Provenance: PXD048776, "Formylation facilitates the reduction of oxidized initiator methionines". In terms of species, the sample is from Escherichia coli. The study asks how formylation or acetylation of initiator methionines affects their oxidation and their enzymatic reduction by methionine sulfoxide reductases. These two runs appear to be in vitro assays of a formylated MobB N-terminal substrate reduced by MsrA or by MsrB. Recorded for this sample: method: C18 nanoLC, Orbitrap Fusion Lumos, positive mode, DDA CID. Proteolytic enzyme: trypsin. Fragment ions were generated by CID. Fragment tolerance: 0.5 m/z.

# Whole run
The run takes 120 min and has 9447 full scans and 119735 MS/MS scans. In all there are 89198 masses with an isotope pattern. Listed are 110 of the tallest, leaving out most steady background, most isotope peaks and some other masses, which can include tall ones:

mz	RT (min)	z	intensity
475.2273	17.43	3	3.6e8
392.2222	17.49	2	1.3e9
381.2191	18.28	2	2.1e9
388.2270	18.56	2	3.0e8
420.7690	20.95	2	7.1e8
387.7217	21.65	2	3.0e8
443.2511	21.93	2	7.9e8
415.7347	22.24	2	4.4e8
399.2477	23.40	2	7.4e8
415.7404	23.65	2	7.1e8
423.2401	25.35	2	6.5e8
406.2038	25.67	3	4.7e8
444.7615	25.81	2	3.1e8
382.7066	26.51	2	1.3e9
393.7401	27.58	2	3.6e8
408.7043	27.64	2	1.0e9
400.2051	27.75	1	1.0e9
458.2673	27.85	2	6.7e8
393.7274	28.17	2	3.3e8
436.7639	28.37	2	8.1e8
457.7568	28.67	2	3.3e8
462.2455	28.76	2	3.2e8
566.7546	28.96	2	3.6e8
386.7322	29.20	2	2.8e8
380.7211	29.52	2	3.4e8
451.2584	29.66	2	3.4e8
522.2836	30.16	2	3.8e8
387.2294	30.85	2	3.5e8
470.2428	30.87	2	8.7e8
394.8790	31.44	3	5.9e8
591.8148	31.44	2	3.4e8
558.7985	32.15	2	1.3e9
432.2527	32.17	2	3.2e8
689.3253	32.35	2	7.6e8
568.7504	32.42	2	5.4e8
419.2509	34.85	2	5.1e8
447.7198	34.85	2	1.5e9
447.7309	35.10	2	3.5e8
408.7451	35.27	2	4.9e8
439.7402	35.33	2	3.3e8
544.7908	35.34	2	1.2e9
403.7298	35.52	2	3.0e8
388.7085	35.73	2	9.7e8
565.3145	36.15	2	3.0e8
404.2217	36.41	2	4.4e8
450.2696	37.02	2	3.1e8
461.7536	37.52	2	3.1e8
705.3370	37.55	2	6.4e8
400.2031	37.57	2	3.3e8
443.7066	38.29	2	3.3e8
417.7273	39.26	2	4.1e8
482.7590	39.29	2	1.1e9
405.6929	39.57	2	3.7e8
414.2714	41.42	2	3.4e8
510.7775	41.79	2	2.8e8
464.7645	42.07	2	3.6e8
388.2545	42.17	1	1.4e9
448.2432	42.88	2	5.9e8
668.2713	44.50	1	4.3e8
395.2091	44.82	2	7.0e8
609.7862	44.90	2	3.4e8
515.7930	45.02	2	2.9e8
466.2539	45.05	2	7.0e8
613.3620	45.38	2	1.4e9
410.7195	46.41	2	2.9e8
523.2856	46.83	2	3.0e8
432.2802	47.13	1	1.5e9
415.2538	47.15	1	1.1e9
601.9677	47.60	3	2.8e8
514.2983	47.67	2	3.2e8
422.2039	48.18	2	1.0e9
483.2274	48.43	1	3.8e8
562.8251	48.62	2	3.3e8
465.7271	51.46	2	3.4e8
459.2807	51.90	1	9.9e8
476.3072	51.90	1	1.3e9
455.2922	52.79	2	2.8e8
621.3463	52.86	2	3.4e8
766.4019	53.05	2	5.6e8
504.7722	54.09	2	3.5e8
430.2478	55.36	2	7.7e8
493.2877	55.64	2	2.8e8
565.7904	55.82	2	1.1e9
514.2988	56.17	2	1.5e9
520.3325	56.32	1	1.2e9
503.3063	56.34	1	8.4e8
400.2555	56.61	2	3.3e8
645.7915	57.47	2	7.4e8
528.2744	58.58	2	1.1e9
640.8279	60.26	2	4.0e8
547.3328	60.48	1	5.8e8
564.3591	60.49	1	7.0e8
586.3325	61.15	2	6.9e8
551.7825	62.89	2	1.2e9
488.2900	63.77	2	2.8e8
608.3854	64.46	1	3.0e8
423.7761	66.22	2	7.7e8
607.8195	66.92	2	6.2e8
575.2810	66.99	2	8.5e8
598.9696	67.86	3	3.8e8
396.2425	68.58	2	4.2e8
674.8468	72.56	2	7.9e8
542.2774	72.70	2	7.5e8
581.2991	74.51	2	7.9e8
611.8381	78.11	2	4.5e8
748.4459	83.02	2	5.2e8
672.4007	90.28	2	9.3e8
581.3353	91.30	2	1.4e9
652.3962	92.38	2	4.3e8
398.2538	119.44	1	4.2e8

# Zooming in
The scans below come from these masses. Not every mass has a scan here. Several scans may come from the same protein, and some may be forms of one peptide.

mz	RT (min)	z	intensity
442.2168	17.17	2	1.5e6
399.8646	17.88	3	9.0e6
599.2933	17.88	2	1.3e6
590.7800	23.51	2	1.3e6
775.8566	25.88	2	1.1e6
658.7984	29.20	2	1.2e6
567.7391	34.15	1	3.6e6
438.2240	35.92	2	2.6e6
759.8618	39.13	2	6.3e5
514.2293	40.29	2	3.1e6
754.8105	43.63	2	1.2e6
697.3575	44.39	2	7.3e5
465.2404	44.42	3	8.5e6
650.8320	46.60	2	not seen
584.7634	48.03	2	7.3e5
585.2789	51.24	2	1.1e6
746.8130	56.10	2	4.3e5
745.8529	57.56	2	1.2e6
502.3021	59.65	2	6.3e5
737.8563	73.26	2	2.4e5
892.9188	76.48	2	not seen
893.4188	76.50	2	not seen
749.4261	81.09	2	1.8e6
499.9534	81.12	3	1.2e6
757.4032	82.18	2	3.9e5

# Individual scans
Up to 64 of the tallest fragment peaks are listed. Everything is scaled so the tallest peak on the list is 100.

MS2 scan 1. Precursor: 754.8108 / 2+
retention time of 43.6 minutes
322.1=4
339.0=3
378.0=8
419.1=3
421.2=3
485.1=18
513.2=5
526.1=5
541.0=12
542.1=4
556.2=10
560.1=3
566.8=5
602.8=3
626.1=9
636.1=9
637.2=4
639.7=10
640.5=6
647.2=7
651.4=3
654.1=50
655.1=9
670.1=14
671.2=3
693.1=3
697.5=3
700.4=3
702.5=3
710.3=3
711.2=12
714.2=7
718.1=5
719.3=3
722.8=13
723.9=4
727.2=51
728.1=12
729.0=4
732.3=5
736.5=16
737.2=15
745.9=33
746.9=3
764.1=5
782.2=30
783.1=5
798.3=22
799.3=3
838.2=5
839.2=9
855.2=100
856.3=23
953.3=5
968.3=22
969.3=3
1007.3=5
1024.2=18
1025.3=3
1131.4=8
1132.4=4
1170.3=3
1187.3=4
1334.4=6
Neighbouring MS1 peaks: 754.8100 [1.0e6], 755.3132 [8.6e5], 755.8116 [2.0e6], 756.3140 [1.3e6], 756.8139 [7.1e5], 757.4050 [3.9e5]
Peak labels: 322.1 is y2 +M(+15.99)R, 485.1 is y3 +Y, 556.2 is y4 +A, 670.1 is y5 +N, 727.2 is y6 +G, 798.3 is y7 +A, 855.2 is y8 +G, 968.3 is y9 +L, 1131.4 is y10 +Y, 639.7 is y11²⁺ +M(+15.99), 378.0 is b3 +DDM(+15.99), 541.0 is b4 +Y, 654.1 is b5 +L, 711.2 is b6 +G, 782.2 is b7 +A, 839.2 is b8 +G, 953.3 is b9 +N, 1024.2 is b10 +A, 1187.3 is b11 +Y, 1334.4 is b12 +M(+15.99), 838.2 is y8-NH3, 636.1 is b5-H2O, 693.1 is b6-H2O, 764.1 is b7-H2O, 1007.3 is b10-NH3, 1170.3 is b11-NH3, 626.1 is a5, 745.9 is precursor-H2O²⁺, 542.1 is b4 iso1, 637.2 is b5-H2O iso1, 655.1 is b5 iso1, 671.2 is y5 iso1, 728.1 is y6 iso1, 783.1 is b7 iso1, 799.3 is y7 iso1, 856.3 is y8 iso1, 969.3 is y9 iso1, 1025.3 is b10 iso1, 1132.4 is y10 iso1
First choice: DDM(+15.99)YLGAGNAYM(+15.99)R
Est. probability: 0.99
Other contenders: -

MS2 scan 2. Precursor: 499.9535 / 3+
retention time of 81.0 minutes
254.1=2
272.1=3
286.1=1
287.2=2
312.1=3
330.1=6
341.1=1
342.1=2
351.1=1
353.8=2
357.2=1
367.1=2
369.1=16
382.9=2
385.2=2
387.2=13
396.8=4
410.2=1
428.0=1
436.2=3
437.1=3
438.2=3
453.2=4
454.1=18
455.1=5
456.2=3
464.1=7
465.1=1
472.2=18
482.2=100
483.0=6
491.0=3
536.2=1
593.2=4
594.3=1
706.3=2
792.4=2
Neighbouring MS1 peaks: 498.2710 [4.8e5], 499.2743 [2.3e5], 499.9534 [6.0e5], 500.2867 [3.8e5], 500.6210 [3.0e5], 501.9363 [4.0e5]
Peak labels: 593.2 is y5, 706.3 is y6 +I, 792.4 is b8, 453.2 is b9²⁺ +I, 482.2 is b10²⁺ +G, 369.1 is a4, 594.3 is y5 iso1
First choice: PLSVPQGIIGLM(+15.99)TR
Est. probability: 0.75
Other contenders: anything else (confidence 0.25)

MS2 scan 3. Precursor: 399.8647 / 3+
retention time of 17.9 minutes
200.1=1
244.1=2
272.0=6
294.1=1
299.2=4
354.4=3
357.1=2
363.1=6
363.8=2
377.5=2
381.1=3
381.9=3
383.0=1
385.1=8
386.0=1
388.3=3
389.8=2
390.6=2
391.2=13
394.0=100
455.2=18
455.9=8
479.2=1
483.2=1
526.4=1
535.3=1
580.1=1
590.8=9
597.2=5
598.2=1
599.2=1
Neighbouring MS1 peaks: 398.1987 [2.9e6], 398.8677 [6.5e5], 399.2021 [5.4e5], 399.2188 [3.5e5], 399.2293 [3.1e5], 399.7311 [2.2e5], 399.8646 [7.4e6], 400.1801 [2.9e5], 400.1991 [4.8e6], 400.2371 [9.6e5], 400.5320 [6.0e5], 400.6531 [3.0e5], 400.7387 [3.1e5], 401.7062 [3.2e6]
Peak labels: 597.2 is y5, 299.2 is y5²⁺, 363.1 is y6²⁺ +Q, 272.0 is b2-NH3, 455.2 is b4-H2O or y8²⁺, 598.2 is y5 iso1
First choice: QC(+57.02)LAQNAQHK
Est. probability: 0.99
Other contenders: -

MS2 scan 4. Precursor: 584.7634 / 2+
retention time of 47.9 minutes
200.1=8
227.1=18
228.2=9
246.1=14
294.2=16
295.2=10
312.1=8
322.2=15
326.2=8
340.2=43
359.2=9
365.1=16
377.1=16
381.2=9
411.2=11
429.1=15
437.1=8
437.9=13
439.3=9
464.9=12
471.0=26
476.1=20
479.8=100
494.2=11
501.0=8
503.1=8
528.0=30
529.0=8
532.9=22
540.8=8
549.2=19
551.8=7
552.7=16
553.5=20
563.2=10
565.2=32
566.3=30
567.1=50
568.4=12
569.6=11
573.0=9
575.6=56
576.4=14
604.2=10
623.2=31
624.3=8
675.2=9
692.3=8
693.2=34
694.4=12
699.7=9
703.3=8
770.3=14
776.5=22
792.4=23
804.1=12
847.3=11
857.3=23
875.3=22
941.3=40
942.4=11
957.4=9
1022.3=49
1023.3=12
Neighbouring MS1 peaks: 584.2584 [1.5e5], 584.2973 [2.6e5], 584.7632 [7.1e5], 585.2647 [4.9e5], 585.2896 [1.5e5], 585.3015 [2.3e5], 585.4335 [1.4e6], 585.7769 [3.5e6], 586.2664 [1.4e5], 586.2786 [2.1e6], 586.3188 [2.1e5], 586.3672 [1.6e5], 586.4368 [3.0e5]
Peak labels: 294.2 is y2 +FK, 365.1 is y3 +A, 494.2 is y4 +E, 623.2 is y5 +E, 770.3 is y6 +M(+15.99), 429.1 is y7²⁺ +S, 479.8 is y8²⁺ +T, 675.2 is b6, 804.1 is b7 +E, 875.3 is b8 +A, 1022.3 is b9 +F, 941.3 is y8-NH3, 312.1 is b3 or y5²⁺, 857.3 is y7 or b8-H2O, 575.6 is precursor-H2O²⁺, 624.3 is y5 iso1, 942.4 is y8-NH3 iso1, 1023.3 is b9 iso1
First choice: (-17.03)-QVTSM(+15.99)EEAFK
Est. probability: 0.99
Other contenders: -

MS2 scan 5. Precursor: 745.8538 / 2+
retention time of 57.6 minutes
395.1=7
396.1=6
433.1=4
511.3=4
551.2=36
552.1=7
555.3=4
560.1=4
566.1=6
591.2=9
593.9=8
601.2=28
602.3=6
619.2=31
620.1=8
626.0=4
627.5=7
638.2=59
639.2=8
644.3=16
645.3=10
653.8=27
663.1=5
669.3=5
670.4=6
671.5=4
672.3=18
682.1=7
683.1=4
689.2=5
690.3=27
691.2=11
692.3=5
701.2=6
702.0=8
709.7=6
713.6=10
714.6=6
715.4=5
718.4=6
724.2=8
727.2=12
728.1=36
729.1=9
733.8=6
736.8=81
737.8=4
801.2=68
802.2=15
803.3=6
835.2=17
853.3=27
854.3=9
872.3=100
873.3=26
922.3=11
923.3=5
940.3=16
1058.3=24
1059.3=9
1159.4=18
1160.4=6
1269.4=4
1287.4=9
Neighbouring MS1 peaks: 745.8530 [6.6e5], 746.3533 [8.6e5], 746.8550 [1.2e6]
Peak labels: 551.2 is y5, 638.2 is y6 +S, 801.2 is y7 +Y, 872.3 is y8 +A, 1058.3 is y9 +W, 1159.4 is y10 +T, 653.8 is y11²⁺ +M(+15.99), 689.2 is y12²⁺ +A, 433.1 is b4, 619.2 is b5 +W, 690.3 is b6 +A, 853.3 is b7 +Y, 940.3 is b8 +S, 1287.4 is b11 +PSY, 601.2 is b5-H2O, 672.3 is b6-H2O, 835.2 is b7-H2O, 922.3 is b8-H2O, 1269.4 is b11-H2O, 591.2 is a5, 736.8 is precursor-H2O²⁺, 552.1 is y5 iso1, 602.3 is b5-H2O iso1, 620.1 is b5 iso1, 639.2 is y6 iso1, 691.2 is b6 iso1, 802.2 is y7 iso1, 873.3 is y8 iso1, 1059.3 is y9 iso1, 1160.4 is y10 iso1
First choice: IAM(+15.99)TWAYSPSYGK
Est. probability: 0.99
Other contenders: -

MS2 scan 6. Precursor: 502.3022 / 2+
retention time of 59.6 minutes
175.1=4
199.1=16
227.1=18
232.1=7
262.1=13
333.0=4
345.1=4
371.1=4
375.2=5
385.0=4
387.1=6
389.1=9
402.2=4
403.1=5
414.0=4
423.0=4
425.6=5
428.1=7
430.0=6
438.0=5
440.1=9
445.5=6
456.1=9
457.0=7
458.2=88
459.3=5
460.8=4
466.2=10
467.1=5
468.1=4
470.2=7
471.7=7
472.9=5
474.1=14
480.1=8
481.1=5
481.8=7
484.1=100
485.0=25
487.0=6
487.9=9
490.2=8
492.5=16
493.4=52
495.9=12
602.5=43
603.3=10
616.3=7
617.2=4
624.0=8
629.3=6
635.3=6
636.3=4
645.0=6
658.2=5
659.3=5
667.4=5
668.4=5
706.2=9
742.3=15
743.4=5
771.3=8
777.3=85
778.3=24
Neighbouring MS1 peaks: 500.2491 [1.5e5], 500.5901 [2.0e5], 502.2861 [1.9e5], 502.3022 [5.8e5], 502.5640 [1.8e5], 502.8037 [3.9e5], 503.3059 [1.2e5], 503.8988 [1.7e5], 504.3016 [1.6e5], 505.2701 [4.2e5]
Peak labels: 175.1 is y1 +R, 262.1 is y2 +S, 375.2 is y3 +L, 635.3 is y5 +M(+15.99)I, 706.2 is y6 +A, 777.3 is y7 +A, 389.1 is y7²⁺, 227.1 is b2 +II, 629.3 is b6, 742.3 is b7 +L, 470.2 is y4-H2O, 199.1 is a2, 493.4 is precursor-H2O²⁺, 743.4 is b7 iso1, 778.3 is y7 iso1
First choice: IIAAM(+15.99)ILSR
Est. probability: 0.99
Other contenders: -

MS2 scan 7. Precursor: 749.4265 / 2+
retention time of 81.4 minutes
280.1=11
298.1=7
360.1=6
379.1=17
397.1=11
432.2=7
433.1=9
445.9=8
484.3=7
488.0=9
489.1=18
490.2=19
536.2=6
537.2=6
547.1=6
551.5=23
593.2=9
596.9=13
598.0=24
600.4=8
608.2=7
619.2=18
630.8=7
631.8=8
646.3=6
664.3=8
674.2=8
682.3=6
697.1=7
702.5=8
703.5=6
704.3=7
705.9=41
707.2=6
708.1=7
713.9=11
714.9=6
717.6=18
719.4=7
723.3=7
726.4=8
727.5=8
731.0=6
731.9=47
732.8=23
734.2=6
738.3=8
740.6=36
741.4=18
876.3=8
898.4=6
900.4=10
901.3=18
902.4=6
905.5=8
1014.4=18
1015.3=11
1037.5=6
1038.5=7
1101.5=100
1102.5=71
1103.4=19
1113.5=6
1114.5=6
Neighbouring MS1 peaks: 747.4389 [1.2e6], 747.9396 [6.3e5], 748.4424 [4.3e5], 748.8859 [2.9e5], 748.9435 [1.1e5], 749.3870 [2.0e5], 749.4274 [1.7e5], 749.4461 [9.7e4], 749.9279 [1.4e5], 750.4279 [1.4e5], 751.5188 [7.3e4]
Peak labels: 536.2 is y4, 593.2 is y5 +G, 876.3 is y8 +GII, 1101.5 is y10 +PQ, 551.5 is y10²⁺, 298.1 is b3 +PLS, 397.1 is b4 +V, 905.5 is b9, 280.1 is b3-H2O, 379.1 is b4-H2O, 740.6 is precursor-H2O²⁺, 1102.5 is y10 iso1
First choice: PLSVPQGIIGLM(+15.99)TR
Est. probability: 0.65
Other contenders: anything else (confidence 0.35)

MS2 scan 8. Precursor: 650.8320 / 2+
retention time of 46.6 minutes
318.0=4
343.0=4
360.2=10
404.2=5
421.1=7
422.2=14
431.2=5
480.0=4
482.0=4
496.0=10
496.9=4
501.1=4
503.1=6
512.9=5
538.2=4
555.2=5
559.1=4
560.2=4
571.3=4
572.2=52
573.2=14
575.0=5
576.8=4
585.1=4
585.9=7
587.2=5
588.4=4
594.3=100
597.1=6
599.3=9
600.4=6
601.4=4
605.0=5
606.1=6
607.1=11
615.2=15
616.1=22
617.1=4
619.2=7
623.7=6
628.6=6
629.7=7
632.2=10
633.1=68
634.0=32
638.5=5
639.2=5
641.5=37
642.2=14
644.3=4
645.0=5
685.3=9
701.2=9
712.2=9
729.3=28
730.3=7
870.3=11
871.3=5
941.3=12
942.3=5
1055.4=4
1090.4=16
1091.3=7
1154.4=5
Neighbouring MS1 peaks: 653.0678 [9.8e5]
Peak labels: 360.2 is y3 +NVK, 572.2 is y5 +PD, 685.3 is y6 +I, 870.3 is y8 +GQ, 1090.4 is y10 +GM(+31.99), 594.3 is y11²⁺ +P, 431.2 is b4, 616.1 is b6 +GQ, 729.3 is b7 +I, 941.3 is b9 +PD, 1055.4 is b10 +N, 555.2 is y5-NH3, 712.2 is b7-NH3, 701.2 is a7, 641.5 is precursor-H2O²⁺, 573.2 is y5 iso1, 617.1 is b6 iso1, 730.3 is b7 iso1, 871.3 is y8 iso1, 942.3 is b9 iso1, 1091.3 is y10 iso1
First choice: LPGM(+31.99)GQIPDNVK
Est. probability: 0.85
Other contenders: anything else (confidence 0.15)

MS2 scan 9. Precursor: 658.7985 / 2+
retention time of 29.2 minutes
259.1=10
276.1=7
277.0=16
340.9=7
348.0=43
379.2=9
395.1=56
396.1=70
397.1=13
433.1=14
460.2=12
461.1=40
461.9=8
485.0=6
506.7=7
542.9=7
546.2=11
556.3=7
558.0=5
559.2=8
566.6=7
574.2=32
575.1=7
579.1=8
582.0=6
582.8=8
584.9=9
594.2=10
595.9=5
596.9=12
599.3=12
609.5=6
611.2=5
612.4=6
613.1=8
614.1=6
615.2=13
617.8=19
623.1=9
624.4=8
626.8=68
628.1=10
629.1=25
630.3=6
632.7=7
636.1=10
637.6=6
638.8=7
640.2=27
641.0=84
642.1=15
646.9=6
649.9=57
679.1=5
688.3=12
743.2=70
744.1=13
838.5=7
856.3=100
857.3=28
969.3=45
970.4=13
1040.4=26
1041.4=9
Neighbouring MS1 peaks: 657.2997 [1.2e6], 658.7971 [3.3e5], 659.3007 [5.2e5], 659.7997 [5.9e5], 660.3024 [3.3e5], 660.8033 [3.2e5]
Peak labels: 379.2 is y3 +TMK, 629.1 is y5 +SM(+31.99), 743.2 is y6 +N, 856.3 is y7 +I, 969.3 is y8 +I, 1040.4 is y9 +A, 277.0 is b2 +M(+15.99)E, 348.0 is b3 +A, 461.1 is b4 +I, 574.2 is b5 +I, 688.3 is b6 +N, 611.2 is y5-H2O, 259.1 is b2-H2O, 556.3 is b5-H2O, 433.1 is a4, 546.2 is a5, 649.9 is precursor-H2O²⁺, 461.9 is b4 iso1, 575.1 is b5 iso1, 630.3 is y5 iso1, 744.1 is y6 iso1, 857.3 is y7 iso1, 970.4 is y8 iso1, 1041.4 is y9 iso1
First choice: M(+15.99)EAIINSM(+31.99)TMK
Est. probability: 0.75
Other contenders: M(+15.99)EAIINSMTM(+31.99)K (confidence 0.10)
The doubt is over which residue is modified.

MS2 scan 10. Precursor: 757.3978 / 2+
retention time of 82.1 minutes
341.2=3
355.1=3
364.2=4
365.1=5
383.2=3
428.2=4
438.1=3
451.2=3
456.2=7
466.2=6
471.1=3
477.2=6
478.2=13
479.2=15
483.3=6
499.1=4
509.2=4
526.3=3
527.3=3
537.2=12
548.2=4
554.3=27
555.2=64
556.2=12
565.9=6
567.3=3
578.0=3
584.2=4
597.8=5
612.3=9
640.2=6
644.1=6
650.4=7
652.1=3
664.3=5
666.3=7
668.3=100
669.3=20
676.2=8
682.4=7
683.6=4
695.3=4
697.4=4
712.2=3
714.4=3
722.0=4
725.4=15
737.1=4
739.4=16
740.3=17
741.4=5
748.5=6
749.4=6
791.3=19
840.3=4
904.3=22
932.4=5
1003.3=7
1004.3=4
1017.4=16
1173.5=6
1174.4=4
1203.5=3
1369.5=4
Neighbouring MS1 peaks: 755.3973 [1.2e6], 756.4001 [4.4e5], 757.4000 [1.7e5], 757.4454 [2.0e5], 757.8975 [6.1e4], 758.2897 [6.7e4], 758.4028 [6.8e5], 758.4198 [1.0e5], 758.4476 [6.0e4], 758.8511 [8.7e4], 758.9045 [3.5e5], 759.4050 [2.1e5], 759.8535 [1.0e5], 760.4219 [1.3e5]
Peak labels: 676.2 is y6, 932.4 is y8 +QQ, 1173.5 is y11 +GLA, 341.2 is b3 +NLL, 483.3 is a5, 554.3 is a6, 682.4 is a7, 1174.4 is y11 iso1
First choice: NLLGLAQQDLDEGK
Est. probability: 0.35
Other contenders: anything else (confidence 0.65)

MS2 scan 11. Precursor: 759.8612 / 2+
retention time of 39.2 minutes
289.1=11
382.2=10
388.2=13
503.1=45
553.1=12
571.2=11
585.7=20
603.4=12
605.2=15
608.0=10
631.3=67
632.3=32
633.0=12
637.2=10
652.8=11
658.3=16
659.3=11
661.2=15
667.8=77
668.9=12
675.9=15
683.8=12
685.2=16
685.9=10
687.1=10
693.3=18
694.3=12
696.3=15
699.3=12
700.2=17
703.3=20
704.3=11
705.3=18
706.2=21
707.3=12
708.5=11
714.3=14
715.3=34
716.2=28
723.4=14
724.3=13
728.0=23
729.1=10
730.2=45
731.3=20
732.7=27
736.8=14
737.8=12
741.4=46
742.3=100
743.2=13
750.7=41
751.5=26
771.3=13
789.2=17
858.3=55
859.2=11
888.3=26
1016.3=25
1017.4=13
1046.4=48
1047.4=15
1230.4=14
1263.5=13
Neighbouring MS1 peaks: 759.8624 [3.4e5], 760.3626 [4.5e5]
Peak labels: 289.1 is y2 +NR, 388.2 is y3 +V, 503.1 is y4 +D, 631.3 is y5 +Q, 730.2 is y6 +V, 858.3 is y7 +Q, 1046.4 is y9 +GM, 1263.5 is y11 +GC(+57.02), 667.8 is y12²⁺ +A, 703.3 is y13²⁺ +A, 661.2 is b7, 789.2 is b8 +Q, 888.3 is b9 +V, 1016.3 is b10 +Q, 1230.4 is b12 +DV, 750.7 is precursor-H2O²⁺, 632.3 is y5 iso1, 731.3 is y6 iso1, 859.2 is y7 iso1, 1017.4 is b10 iso1, 1047.4 is y9 iso1
First choice: IAAGC(+57.02)GMQVQDVNR
Est. probability: 0.99
Other contenders: -

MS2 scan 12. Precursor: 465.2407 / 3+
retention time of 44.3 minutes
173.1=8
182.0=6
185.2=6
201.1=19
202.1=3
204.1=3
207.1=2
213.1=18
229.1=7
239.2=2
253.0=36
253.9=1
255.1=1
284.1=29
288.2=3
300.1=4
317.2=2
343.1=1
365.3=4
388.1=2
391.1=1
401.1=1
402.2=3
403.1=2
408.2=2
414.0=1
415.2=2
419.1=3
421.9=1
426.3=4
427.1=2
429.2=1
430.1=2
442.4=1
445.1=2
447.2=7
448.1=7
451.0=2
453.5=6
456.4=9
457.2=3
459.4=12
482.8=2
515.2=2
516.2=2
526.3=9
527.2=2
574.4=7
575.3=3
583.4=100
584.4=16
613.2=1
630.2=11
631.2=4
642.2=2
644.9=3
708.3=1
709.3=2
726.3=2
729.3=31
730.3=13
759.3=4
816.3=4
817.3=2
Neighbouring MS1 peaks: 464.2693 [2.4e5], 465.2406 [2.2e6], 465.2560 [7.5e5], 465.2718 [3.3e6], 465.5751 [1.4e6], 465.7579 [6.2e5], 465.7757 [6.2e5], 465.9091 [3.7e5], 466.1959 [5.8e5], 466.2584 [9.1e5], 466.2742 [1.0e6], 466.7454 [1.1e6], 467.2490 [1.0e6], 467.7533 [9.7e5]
Peak labels: 583.4 is y10²⁺, 229.1 is b2 +DI, 430.1 is b4 +NS, 201.1 is a2, 526.3 is y4 or y9²⁺, 459.4 is precursor-H2O³⁺
First choice: DINSLTSHLHEK
Est. probability: 0.95
Other contenders: -

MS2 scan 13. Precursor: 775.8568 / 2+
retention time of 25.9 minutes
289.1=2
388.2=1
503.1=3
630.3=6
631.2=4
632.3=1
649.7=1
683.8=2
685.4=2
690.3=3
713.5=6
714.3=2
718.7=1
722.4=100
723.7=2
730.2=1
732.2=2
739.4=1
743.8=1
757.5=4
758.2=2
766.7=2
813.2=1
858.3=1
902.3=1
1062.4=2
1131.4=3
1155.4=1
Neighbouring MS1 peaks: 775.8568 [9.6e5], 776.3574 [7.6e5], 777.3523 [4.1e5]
Peak labels: 289.1 is y2 +NR, 388.2 is y3 +V, 503.1 is y4 +D, 631.2 is y5 +Q, 683.8 is y12²⁺, 902.3 is b9-H2O, 766.7 is precursor-H2O²⁺, 632.3 is y5 iso1
First choice: IAAGC(+57.02)GM(+31.99)QVQDVNR
Est. probability: 0.35
Other contenders: anything else (confidence 0.65)

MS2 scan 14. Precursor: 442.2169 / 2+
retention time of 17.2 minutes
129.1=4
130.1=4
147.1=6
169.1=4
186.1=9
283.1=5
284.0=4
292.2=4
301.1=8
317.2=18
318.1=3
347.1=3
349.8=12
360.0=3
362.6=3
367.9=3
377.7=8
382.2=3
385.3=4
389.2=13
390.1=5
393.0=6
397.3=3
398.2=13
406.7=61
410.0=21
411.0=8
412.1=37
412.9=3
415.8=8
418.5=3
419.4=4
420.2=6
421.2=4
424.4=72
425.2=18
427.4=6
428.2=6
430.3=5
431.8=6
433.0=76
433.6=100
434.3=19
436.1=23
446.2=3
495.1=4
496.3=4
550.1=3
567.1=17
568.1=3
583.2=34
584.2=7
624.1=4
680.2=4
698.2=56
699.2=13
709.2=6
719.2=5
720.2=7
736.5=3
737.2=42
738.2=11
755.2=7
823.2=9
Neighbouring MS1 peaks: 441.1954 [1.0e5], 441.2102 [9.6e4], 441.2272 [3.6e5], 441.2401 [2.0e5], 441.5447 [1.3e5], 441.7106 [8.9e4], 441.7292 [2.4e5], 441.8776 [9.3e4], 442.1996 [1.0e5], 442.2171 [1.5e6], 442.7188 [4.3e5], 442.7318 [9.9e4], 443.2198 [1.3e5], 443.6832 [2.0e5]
Peak labels: 147.1 is y1 +K, 317.2 is y3 +GL, 446.2 is y4 +E, 583.2 is y5 +H, 698.2 is y6 +D, 349.8 is y6²⁺, 406.7 is y7²⁺ +N, 186.1 is b2 +AN, 301.1 is b3 +D, 567.1 is b5 +HE, 624.1 is b6 +G, 737.2 is b7 +L, 129.1 is y1-H2O, 428.2 is y4-H2O, 680.2 is y6-H2O, 169.1 is b2-NH3, 283.1 is b3-H2O, 550.1 is b5-NH3, 719.2 is b7-H2O, 720.2 is b7-NH3, 433.6 is precursor-H2O²⁺, 568.1 is b5 iso1, 584.2 is y5 iso1, 699.2 is y6 iso1, 738.2 is b7 iso1
First choice: ANDHEGLK
Est. probability: 0.99
Other contenders: -

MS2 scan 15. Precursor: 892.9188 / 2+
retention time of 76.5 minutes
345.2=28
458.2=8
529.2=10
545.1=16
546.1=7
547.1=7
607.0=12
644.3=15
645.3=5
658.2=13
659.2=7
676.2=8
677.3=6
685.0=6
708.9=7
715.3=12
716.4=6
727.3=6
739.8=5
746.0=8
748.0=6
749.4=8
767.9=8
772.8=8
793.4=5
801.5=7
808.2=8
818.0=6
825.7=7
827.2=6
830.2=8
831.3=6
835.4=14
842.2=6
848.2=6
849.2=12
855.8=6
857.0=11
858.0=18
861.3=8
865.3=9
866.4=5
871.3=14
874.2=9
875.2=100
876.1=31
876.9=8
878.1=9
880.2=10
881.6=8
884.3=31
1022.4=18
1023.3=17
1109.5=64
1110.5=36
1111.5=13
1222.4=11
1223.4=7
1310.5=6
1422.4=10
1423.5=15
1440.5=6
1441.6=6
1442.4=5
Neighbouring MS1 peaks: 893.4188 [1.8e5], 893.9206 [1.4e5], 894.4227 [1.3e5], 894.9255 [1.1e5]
Peak labels: 345.2 is y3 +GIR, 458.2 is y4 +I, 529.2 is y5 +A, 644.3 is y6 +D, 715.3 is y7 +A, 875.2 is y8 +C(+57.02), 1022.4 is y9 +F, 1109.5 is y10 +S, 1222.4 is y11 +I, 676.2 is b6, 1440.5 is b13, 545.1 is b5-H2O, 658.2 is b6-H2O, 1310.5 is b12-NH3, 1422.4 is b13-H2O, 1423.5 is b13-NH3, 645.3 is y6 iso1, 716.4 is y7 iso1, 876.1 is y8 iso1, 1110.5 is y10 iso1, 1223.4 is y11 iso1, 1441.6 is b13 iso1
First choice: ETANM(+15.99)ISFC(+57.02)ADAIGIR
Est. probability: 0.99
Other contenders: -

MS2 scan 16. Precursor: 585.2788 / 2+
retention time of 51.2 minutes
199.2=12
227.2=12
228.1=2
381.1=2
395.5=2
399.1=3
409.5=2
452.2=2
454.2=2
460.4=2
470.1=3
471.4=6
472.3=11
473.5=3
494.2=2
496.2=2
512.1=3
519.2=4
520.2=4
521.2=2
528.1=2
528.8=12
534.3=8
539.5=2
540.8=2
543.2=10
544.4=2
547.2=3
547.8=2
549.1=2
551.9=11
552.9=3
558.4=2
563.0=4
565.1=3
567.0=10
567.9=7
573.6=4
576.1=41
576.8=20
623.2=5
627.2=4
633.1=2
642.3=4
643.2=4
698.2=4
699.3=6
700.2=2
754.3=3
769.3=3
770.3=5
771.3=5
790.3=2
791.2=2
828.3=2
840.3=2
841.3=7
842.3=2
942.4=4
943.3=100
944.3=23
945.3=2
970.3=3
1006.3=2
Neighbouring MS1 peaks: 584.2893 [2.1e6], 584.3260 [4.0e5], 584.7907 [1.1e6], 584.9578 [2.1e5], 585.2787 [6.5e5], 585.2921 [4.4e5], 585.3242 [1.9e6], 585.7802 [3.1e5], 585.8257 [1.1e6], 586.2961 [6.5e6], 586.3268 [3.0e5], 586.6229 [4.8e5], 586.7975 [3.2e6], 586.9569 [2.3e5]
Peak labels: 494.2 is y4, 623.2 is y5 +E, 754.3 is y6 +M, 841.3 is y7 +S, 942.4 is y8 +T, 547.2 is b5, 399.1 is b4-NH3, 1006.3 is b9-NH3, 576.1 is precursor-H2O²⁺, 842.3 is y7 iso1
First choice: QVTSMEEAFK
Est. probability: 0.99
Other contenders: -

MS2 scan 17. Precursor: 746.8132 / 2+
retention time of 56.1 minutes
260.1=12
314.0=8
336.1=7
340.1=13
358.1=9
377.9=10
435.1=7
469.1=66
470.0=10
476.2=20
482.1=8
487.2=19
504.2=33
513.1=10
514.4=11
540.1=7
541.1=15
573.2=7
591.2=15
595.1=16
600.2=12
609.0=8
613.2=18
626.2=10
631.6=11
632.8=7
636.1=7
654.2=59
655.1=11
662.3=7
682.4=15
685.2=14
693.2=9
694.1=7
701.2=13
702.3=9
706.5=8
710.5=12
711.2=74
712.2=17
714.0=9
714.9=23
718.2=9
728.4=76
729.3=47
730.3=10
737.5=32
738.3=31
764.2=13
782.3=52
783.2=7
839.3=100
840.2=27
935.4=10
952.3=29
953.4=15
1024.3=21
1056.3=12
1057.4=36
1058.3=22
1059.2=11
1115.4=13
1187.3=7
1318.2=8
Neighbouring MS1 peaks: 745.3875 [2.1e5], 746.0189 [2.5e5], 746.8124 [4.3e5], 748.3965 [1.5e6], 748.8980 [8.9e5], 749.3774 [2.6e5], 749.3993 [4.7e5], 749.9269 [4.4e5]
Against scan 1, the neutral mass is about 16.00 Da lighter. The peaks in common include that scan's b3, b4, b10 and b11. Moved by the same mass: scan 1's y3 to 469.1, y4 to 540.1, y7 to 782.3, y8 to 839.3, y9 to 952.3.
Peak labels: 469.1 is y3 +YMR, 540.1 is y4 +A, 782.3 is y7 +AGN, 839.3 is y8 +G, 952.3 is y9 +L, 1115.4 is y10 +Y, 377.9 is b3 +DDM(+15.99), 541.1 is b4 +Y, 1024.3 is b10, 1187.3 is b11 +Y, 636.1 is b5-H2O, 693.2 is b6-H2O, 764.2 is b7-H2O, 513.1 is a4, 626.2 is a5, 654.2 is b5 or y5, 711.2 is y6 or b6, 737.5 is precursor-H2O²⁺, 470.0 is y3 iso1, 783.2 is y7 iso1, 840.2 is y8 iso1
First choice: DDM(+15.99)YLGAGNAYMR
Est. probability: 0.99
Other contenders: -

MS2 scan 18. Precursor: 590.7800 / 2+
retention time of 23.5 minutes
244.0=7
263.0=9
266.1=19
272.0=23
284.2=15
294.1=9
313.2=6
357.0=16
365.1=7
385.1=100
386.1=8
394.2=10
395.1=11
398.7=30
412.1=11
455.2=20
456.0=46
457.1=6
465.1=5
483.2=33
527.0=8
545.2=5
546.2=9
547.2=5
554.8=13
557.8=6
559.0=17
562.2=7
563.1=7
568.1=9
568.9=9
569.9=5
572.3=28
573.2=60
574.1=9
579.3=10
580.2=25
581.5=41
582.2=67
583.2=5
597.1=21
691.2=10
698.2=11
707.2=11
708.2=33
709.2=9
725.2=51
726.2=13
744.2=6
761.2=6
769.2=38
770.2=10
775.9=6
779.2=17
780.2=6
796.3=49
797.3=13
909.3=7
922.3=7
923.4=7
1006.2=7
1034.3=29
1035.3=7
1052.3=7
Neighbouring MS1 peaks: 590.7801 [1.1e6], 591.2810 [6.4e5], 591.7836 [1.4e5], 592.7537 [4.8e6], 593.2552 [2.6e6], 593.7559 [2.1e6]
Peak labels: 284.2 is y2 +HK, 412.1 is y3 +Q, 483.2 is y4 +A, 597.1 is y5 +N, 725.2 is y6 +Q, 796.3 is y7 +A, 398.7 is y7²⁺, 909.3 is y8 +L, 455.2 is y8²⁺, 272.0 is b2 +(-17.03)-QC(+57.02), 385.1 is b3 +L, 456.0 is b4 +A, 698.2 is b6 +QN, 769.2 is b7 +A, 1034.3 is b9 +QH, 266.1 is y2-H2O, 394.2 is y3-H2O, 395.1 is y3-NH3, 465.1 is y4-H2O, 580.2 is y5-NH3, 708.2 is y6-NH3, 779.2 is y7-NH3, 1052.3 is y9-NH3, 244.0 is a2, 357.0 is a3, 582.2 is precursor-H2O²⁺, 386.1 is b3 iso1, 457.1 is b4 iso1, 709.2 is y6-NH3 iso1, 726.2 is y6 iso1, 770.2 is b7 iso1, 780.2 is y7-NH3 iso1, 797.3 is y7 iso1, 1035.3 is b9 iso1
First choice: (-17.03)-QC(+57.02)LAQNAQHK
Est. probability: 0.99
Other contenders: -

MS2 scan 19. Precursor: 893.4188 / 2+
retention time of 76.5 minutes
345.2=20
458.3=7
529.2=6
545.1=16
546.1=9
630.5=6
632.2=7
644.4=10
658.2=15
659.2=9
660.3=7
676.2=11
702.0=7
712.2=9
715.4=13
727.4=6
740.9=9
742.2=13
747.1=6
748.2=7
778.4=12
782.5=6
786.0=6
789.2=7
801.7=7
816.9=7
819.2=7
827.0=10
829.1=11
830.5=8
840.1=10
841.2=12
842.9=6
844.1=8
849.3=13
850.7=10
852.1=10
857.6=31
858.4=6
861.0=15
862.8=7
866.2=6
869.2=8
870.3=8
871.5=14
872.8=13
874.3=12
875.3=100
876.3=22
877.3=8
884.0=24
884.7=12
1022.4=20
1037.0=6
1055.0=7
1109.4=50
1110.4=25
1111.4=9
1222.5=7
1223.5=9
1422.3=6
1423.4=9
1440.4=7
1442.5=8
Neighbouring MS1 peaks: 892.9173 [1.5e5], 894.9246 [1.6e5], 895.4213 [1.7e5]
Peak labels: 345.2 is y3 +GIR, 458.3 is y4 +I, 529.2 is y5 +A, 644.4 is y6 +D, 715.4 is y7 +A, 875.3 is y8 +C(+57.02), 1022.4 is y9 +F, 1109.4 is y10 +S, 1222.5 is y11 +I, 742.2 is y13²⁺ +NM(+15.99), 676.2 is b6, 1440.4 is b13, 545.1 is b5-H2O, 658.2 is b6-H2O, 1423.4 is b13-NH3, 884.0 is precursor-H2O²⁺, 876.3 is y8 iso1, 1110.4 is y10 iso1
First choice: ETANM(+15.99)ISFC(+57.02)ADAIGIR as its M+1 isotope
Est. probability: 0.99
Other contenders: -

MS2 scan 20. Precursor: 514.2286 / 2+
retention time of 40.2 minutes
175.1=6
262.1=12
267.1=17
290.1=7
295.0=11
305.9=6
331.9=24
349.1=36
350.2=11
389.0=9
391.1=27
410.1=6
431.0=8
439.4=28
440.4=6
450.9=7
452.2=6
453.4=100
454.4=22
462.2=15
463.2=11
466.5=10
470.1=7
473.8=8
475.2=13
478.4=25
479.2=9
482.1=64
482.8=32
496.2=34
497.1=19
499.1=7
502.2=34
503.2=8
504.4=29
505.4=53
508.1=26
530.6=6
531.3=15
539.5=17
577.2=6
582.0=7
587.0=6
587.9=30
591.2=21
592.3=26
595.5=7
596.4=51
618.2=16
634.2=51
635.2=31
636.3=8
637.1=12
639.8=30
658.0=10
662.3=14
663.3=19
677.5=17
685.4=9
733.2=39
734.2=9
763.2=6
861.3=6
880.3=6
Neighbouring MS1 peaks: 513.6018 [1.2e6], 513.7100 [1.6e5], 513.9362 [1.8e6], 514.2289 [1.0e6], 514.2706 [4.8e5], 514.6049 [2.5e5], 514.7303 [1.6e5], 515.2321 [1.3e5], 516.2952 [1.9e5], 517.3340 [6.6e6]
Peak labels: 175.1 is y1 +R, 290.1 is y2 +D, 391.1 is y3 +T, 618.2 is y5 +NL, 733.2 is y6 +D, 880.3 is y7 +F, 295.0 is b2 +M(+15.99)F, 410.1 is b3 +D, 637.1 is b5 +NL, 267.1 is a2, 505.4 is precursor-H2O²⁺, 734.2 is y6 iso1
First choice: M(+15.99)FDNLTDR
Est. probability: 0.90
Other contenders: -

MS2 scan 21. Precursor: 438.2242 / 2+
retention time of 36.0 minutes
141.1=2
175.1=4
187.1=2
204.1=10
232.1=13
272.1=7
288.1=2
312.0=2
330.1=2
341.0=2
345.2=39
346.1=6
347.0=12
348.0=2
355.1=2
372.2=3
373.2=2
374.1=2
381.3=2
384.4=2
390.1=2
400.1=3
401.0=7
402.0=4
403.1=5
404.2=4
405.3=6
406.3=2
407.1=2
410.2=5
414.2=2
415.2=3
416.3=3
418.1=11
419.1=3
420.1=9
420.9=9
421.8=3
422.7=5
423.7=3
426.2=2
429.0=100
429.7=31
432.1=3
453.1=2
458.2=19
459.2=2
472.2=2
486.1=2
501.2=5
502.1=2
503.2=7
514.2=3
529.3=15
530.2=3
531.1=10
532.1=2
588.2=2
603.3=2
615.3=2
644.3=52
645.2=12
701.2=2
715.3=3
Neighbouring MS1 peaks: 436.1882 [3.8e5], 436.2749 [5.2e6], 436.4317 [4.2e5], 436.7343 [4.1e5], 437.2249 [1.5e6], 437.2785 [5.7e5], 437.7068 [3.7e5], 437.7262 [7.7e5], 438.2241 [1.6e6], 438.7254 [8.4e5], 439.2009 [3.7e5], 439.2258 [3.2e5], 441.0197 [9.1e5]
Against scan 15, this peptide measures about 909.39 Da lighter. Shared peaks include that scan's y3, y4, y5, y6 and y7. Shifted by that mass: that scan's b13 to 531.1 (b5 here).
Peak labels: 175.1 is y1 +R, 288.1 is y2 +I, 345.2 is y3 +G, 458.2 is y4 +I, 529.3 is y5 +A, 644.3 is y6 +D, 715.3 is y7 +A, 232.1 is b2 +C(+57.02)A, 347.0 is b3 +D, 418.1 is b4 +A, 531.1 is b5 +I, 588.2 is b6 +G, 701.2 is b7 +I, 400.1 is b4-H2O, 204.1 is a2, 390.1 is a4, 503.2 is a5, 429.0 is precursor-H2O²⁺, 419.1 is b4 iso1, 459.2 is y4 iso1, 530.2 is y5 iso1, 532.1 is b5 iso1, 645.2 is y6 iso1
First choice: C(+57.02)ADAIGIR
Est. probability: 0.99
Other contenders: -

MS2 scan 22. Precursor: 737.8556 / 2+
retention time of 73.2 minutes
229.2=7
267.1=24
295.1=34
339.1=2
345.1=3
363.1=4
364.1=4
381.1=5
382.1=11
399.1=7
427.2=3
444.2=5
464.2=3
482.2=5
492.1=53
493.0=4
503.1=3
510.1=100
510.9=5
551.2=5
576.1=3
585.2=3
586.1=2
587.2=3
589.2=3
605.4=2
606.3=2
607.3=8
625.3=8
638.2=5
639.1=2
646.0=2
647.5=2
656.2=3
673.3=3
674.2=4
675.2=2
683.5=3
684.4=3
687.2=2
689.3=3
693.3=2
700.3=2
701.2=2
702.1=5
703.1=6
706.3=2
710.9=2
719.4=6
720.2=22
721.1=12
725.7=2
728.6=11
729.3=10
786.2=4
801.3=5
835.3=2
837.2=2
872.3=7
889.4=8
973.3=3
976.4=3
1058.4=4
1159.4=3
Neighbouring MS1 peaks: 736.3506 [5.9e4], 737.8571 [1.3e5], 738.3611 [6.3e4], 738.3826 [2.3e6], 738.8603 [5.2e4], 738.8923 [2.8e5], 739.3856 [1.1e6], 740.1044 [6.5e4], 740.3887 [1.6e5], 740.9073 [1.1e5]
Relative to scan 5, this peptide measures about 16.00 Da lighter. The peaks in common include scan 5's y5, y6, y7, y8, y9 and y10. Moved by the same mass: that scan's b6 to 674.2, b7 to 837.2.
Peak labels: 551.2 is y5, 638.2 is y6 +S, 801.3 is y7 +Y, 872.3 is y8 +A, 1058.4 is y9 +W, 1159.4 is y10 +T, 674.2 is b6, 837.2 is b7 +Y, 399.1 is b4-H2O, 585.2 is b5-H2O, 656.2 is b6-H2O, 728.6 is precursor-H2O²⁺, 639.1 is y6 iso1
First choice: IAMTWAYSPSYGK
Est. probability: 0.90
Other contenders: -

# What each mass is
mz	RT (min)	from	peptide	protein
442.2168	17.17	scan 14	ANDHEGLK	ygeW
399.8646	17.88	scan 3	QC(+57.02)LAQNAQHK	ygeW
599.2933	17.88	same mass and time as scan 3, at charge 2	QC(+57.02)LAQNAQHK	ygeW
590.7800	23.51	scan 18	(-17.03)-QC(+57.02)LAQNAQHK	ygeW
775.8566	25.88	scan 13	IAAGC(+57.02)GM(+31.99)QVQDVNR (only a guess)	ffh, if the peptide is right
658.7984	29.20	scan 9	M(+15.99)EAIINSM(+31.99)TMK (site uncertain)	ffh
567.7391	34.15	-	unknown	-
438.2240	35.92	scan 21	C(+57.02)ADAIGIR	ygeW
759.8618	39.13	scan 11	IAAGC(+57.02)GMQVQDVNR	ffh
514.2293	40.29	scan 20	M(+15.99)FDNLTDR	ffh
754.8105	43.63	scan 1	DDM(+15.99)YLGAGNAYM(+15.99)R	ygeW
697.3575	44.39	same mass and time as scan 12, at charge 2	DINSLTSHLHEK	ygeW
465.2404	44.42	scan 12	DINSLTSHLHEK	ygeW
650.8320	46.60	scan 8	LPGM(+31.99)GQIPDNVK	ffh
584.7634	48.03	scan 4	(-17.03)-QVTSM(+15.99)EEAFK	ygeW
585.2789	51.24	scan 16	QVTSMEEAFK	ygeW
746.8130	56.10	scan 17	DDM(+15.99)YLGAGNAYMR	ygeW
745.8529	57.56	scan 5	IAM(+15.99)TWAYSPSYGK	ygeW
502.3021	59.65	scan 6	IIAAM(+15.99)ILSR	ygeW
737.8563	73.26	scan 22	IAMTWAYSPSYGK	ygeW
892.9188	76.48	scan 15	ETANM(+15.99)ISFC(+57.02)ADAIGIR	ygeW
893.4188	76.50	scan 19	ETANM(+15.99)ISFC(+57.02)ADAIGIR as its M+1 isotope	ygeW
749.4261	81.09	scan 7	PLSVPQGIIGLM(+15.99)TR (uncertain)	ygeW, if the peptide is right
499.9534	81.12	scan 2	PLSVPQGIIGLM(+15.99)TR (uncertain)	ygeW, if the peptide is right
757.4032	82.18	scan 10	NLLGLAQQDLDEGK (only a guess)	ygeW, if the peptide is right

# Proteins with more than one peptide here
- Scans 1, 3, 4, 5, 6, 12, 14, 15, 16, 17, 18, 19, 21 and 22: 9 peptides of Putative carbamoyltransferase YgeW (ygeW, Q8X6C0). These scans cover residues 11-22, 107-135, 191-203, 253-262, 287-294, 299-308 and 367-375 of its 396 residues. Scans 2, 7 and 10 may belong here too.
- Scans 8, 9, 11 and 20: 4 peptides of Signal recognition particle protein (ffh, P0AGD9). These scans cover residues 1-8, 354-365, 376-386 and 402-415 of its 453 residues. Scan 13 may belong here too.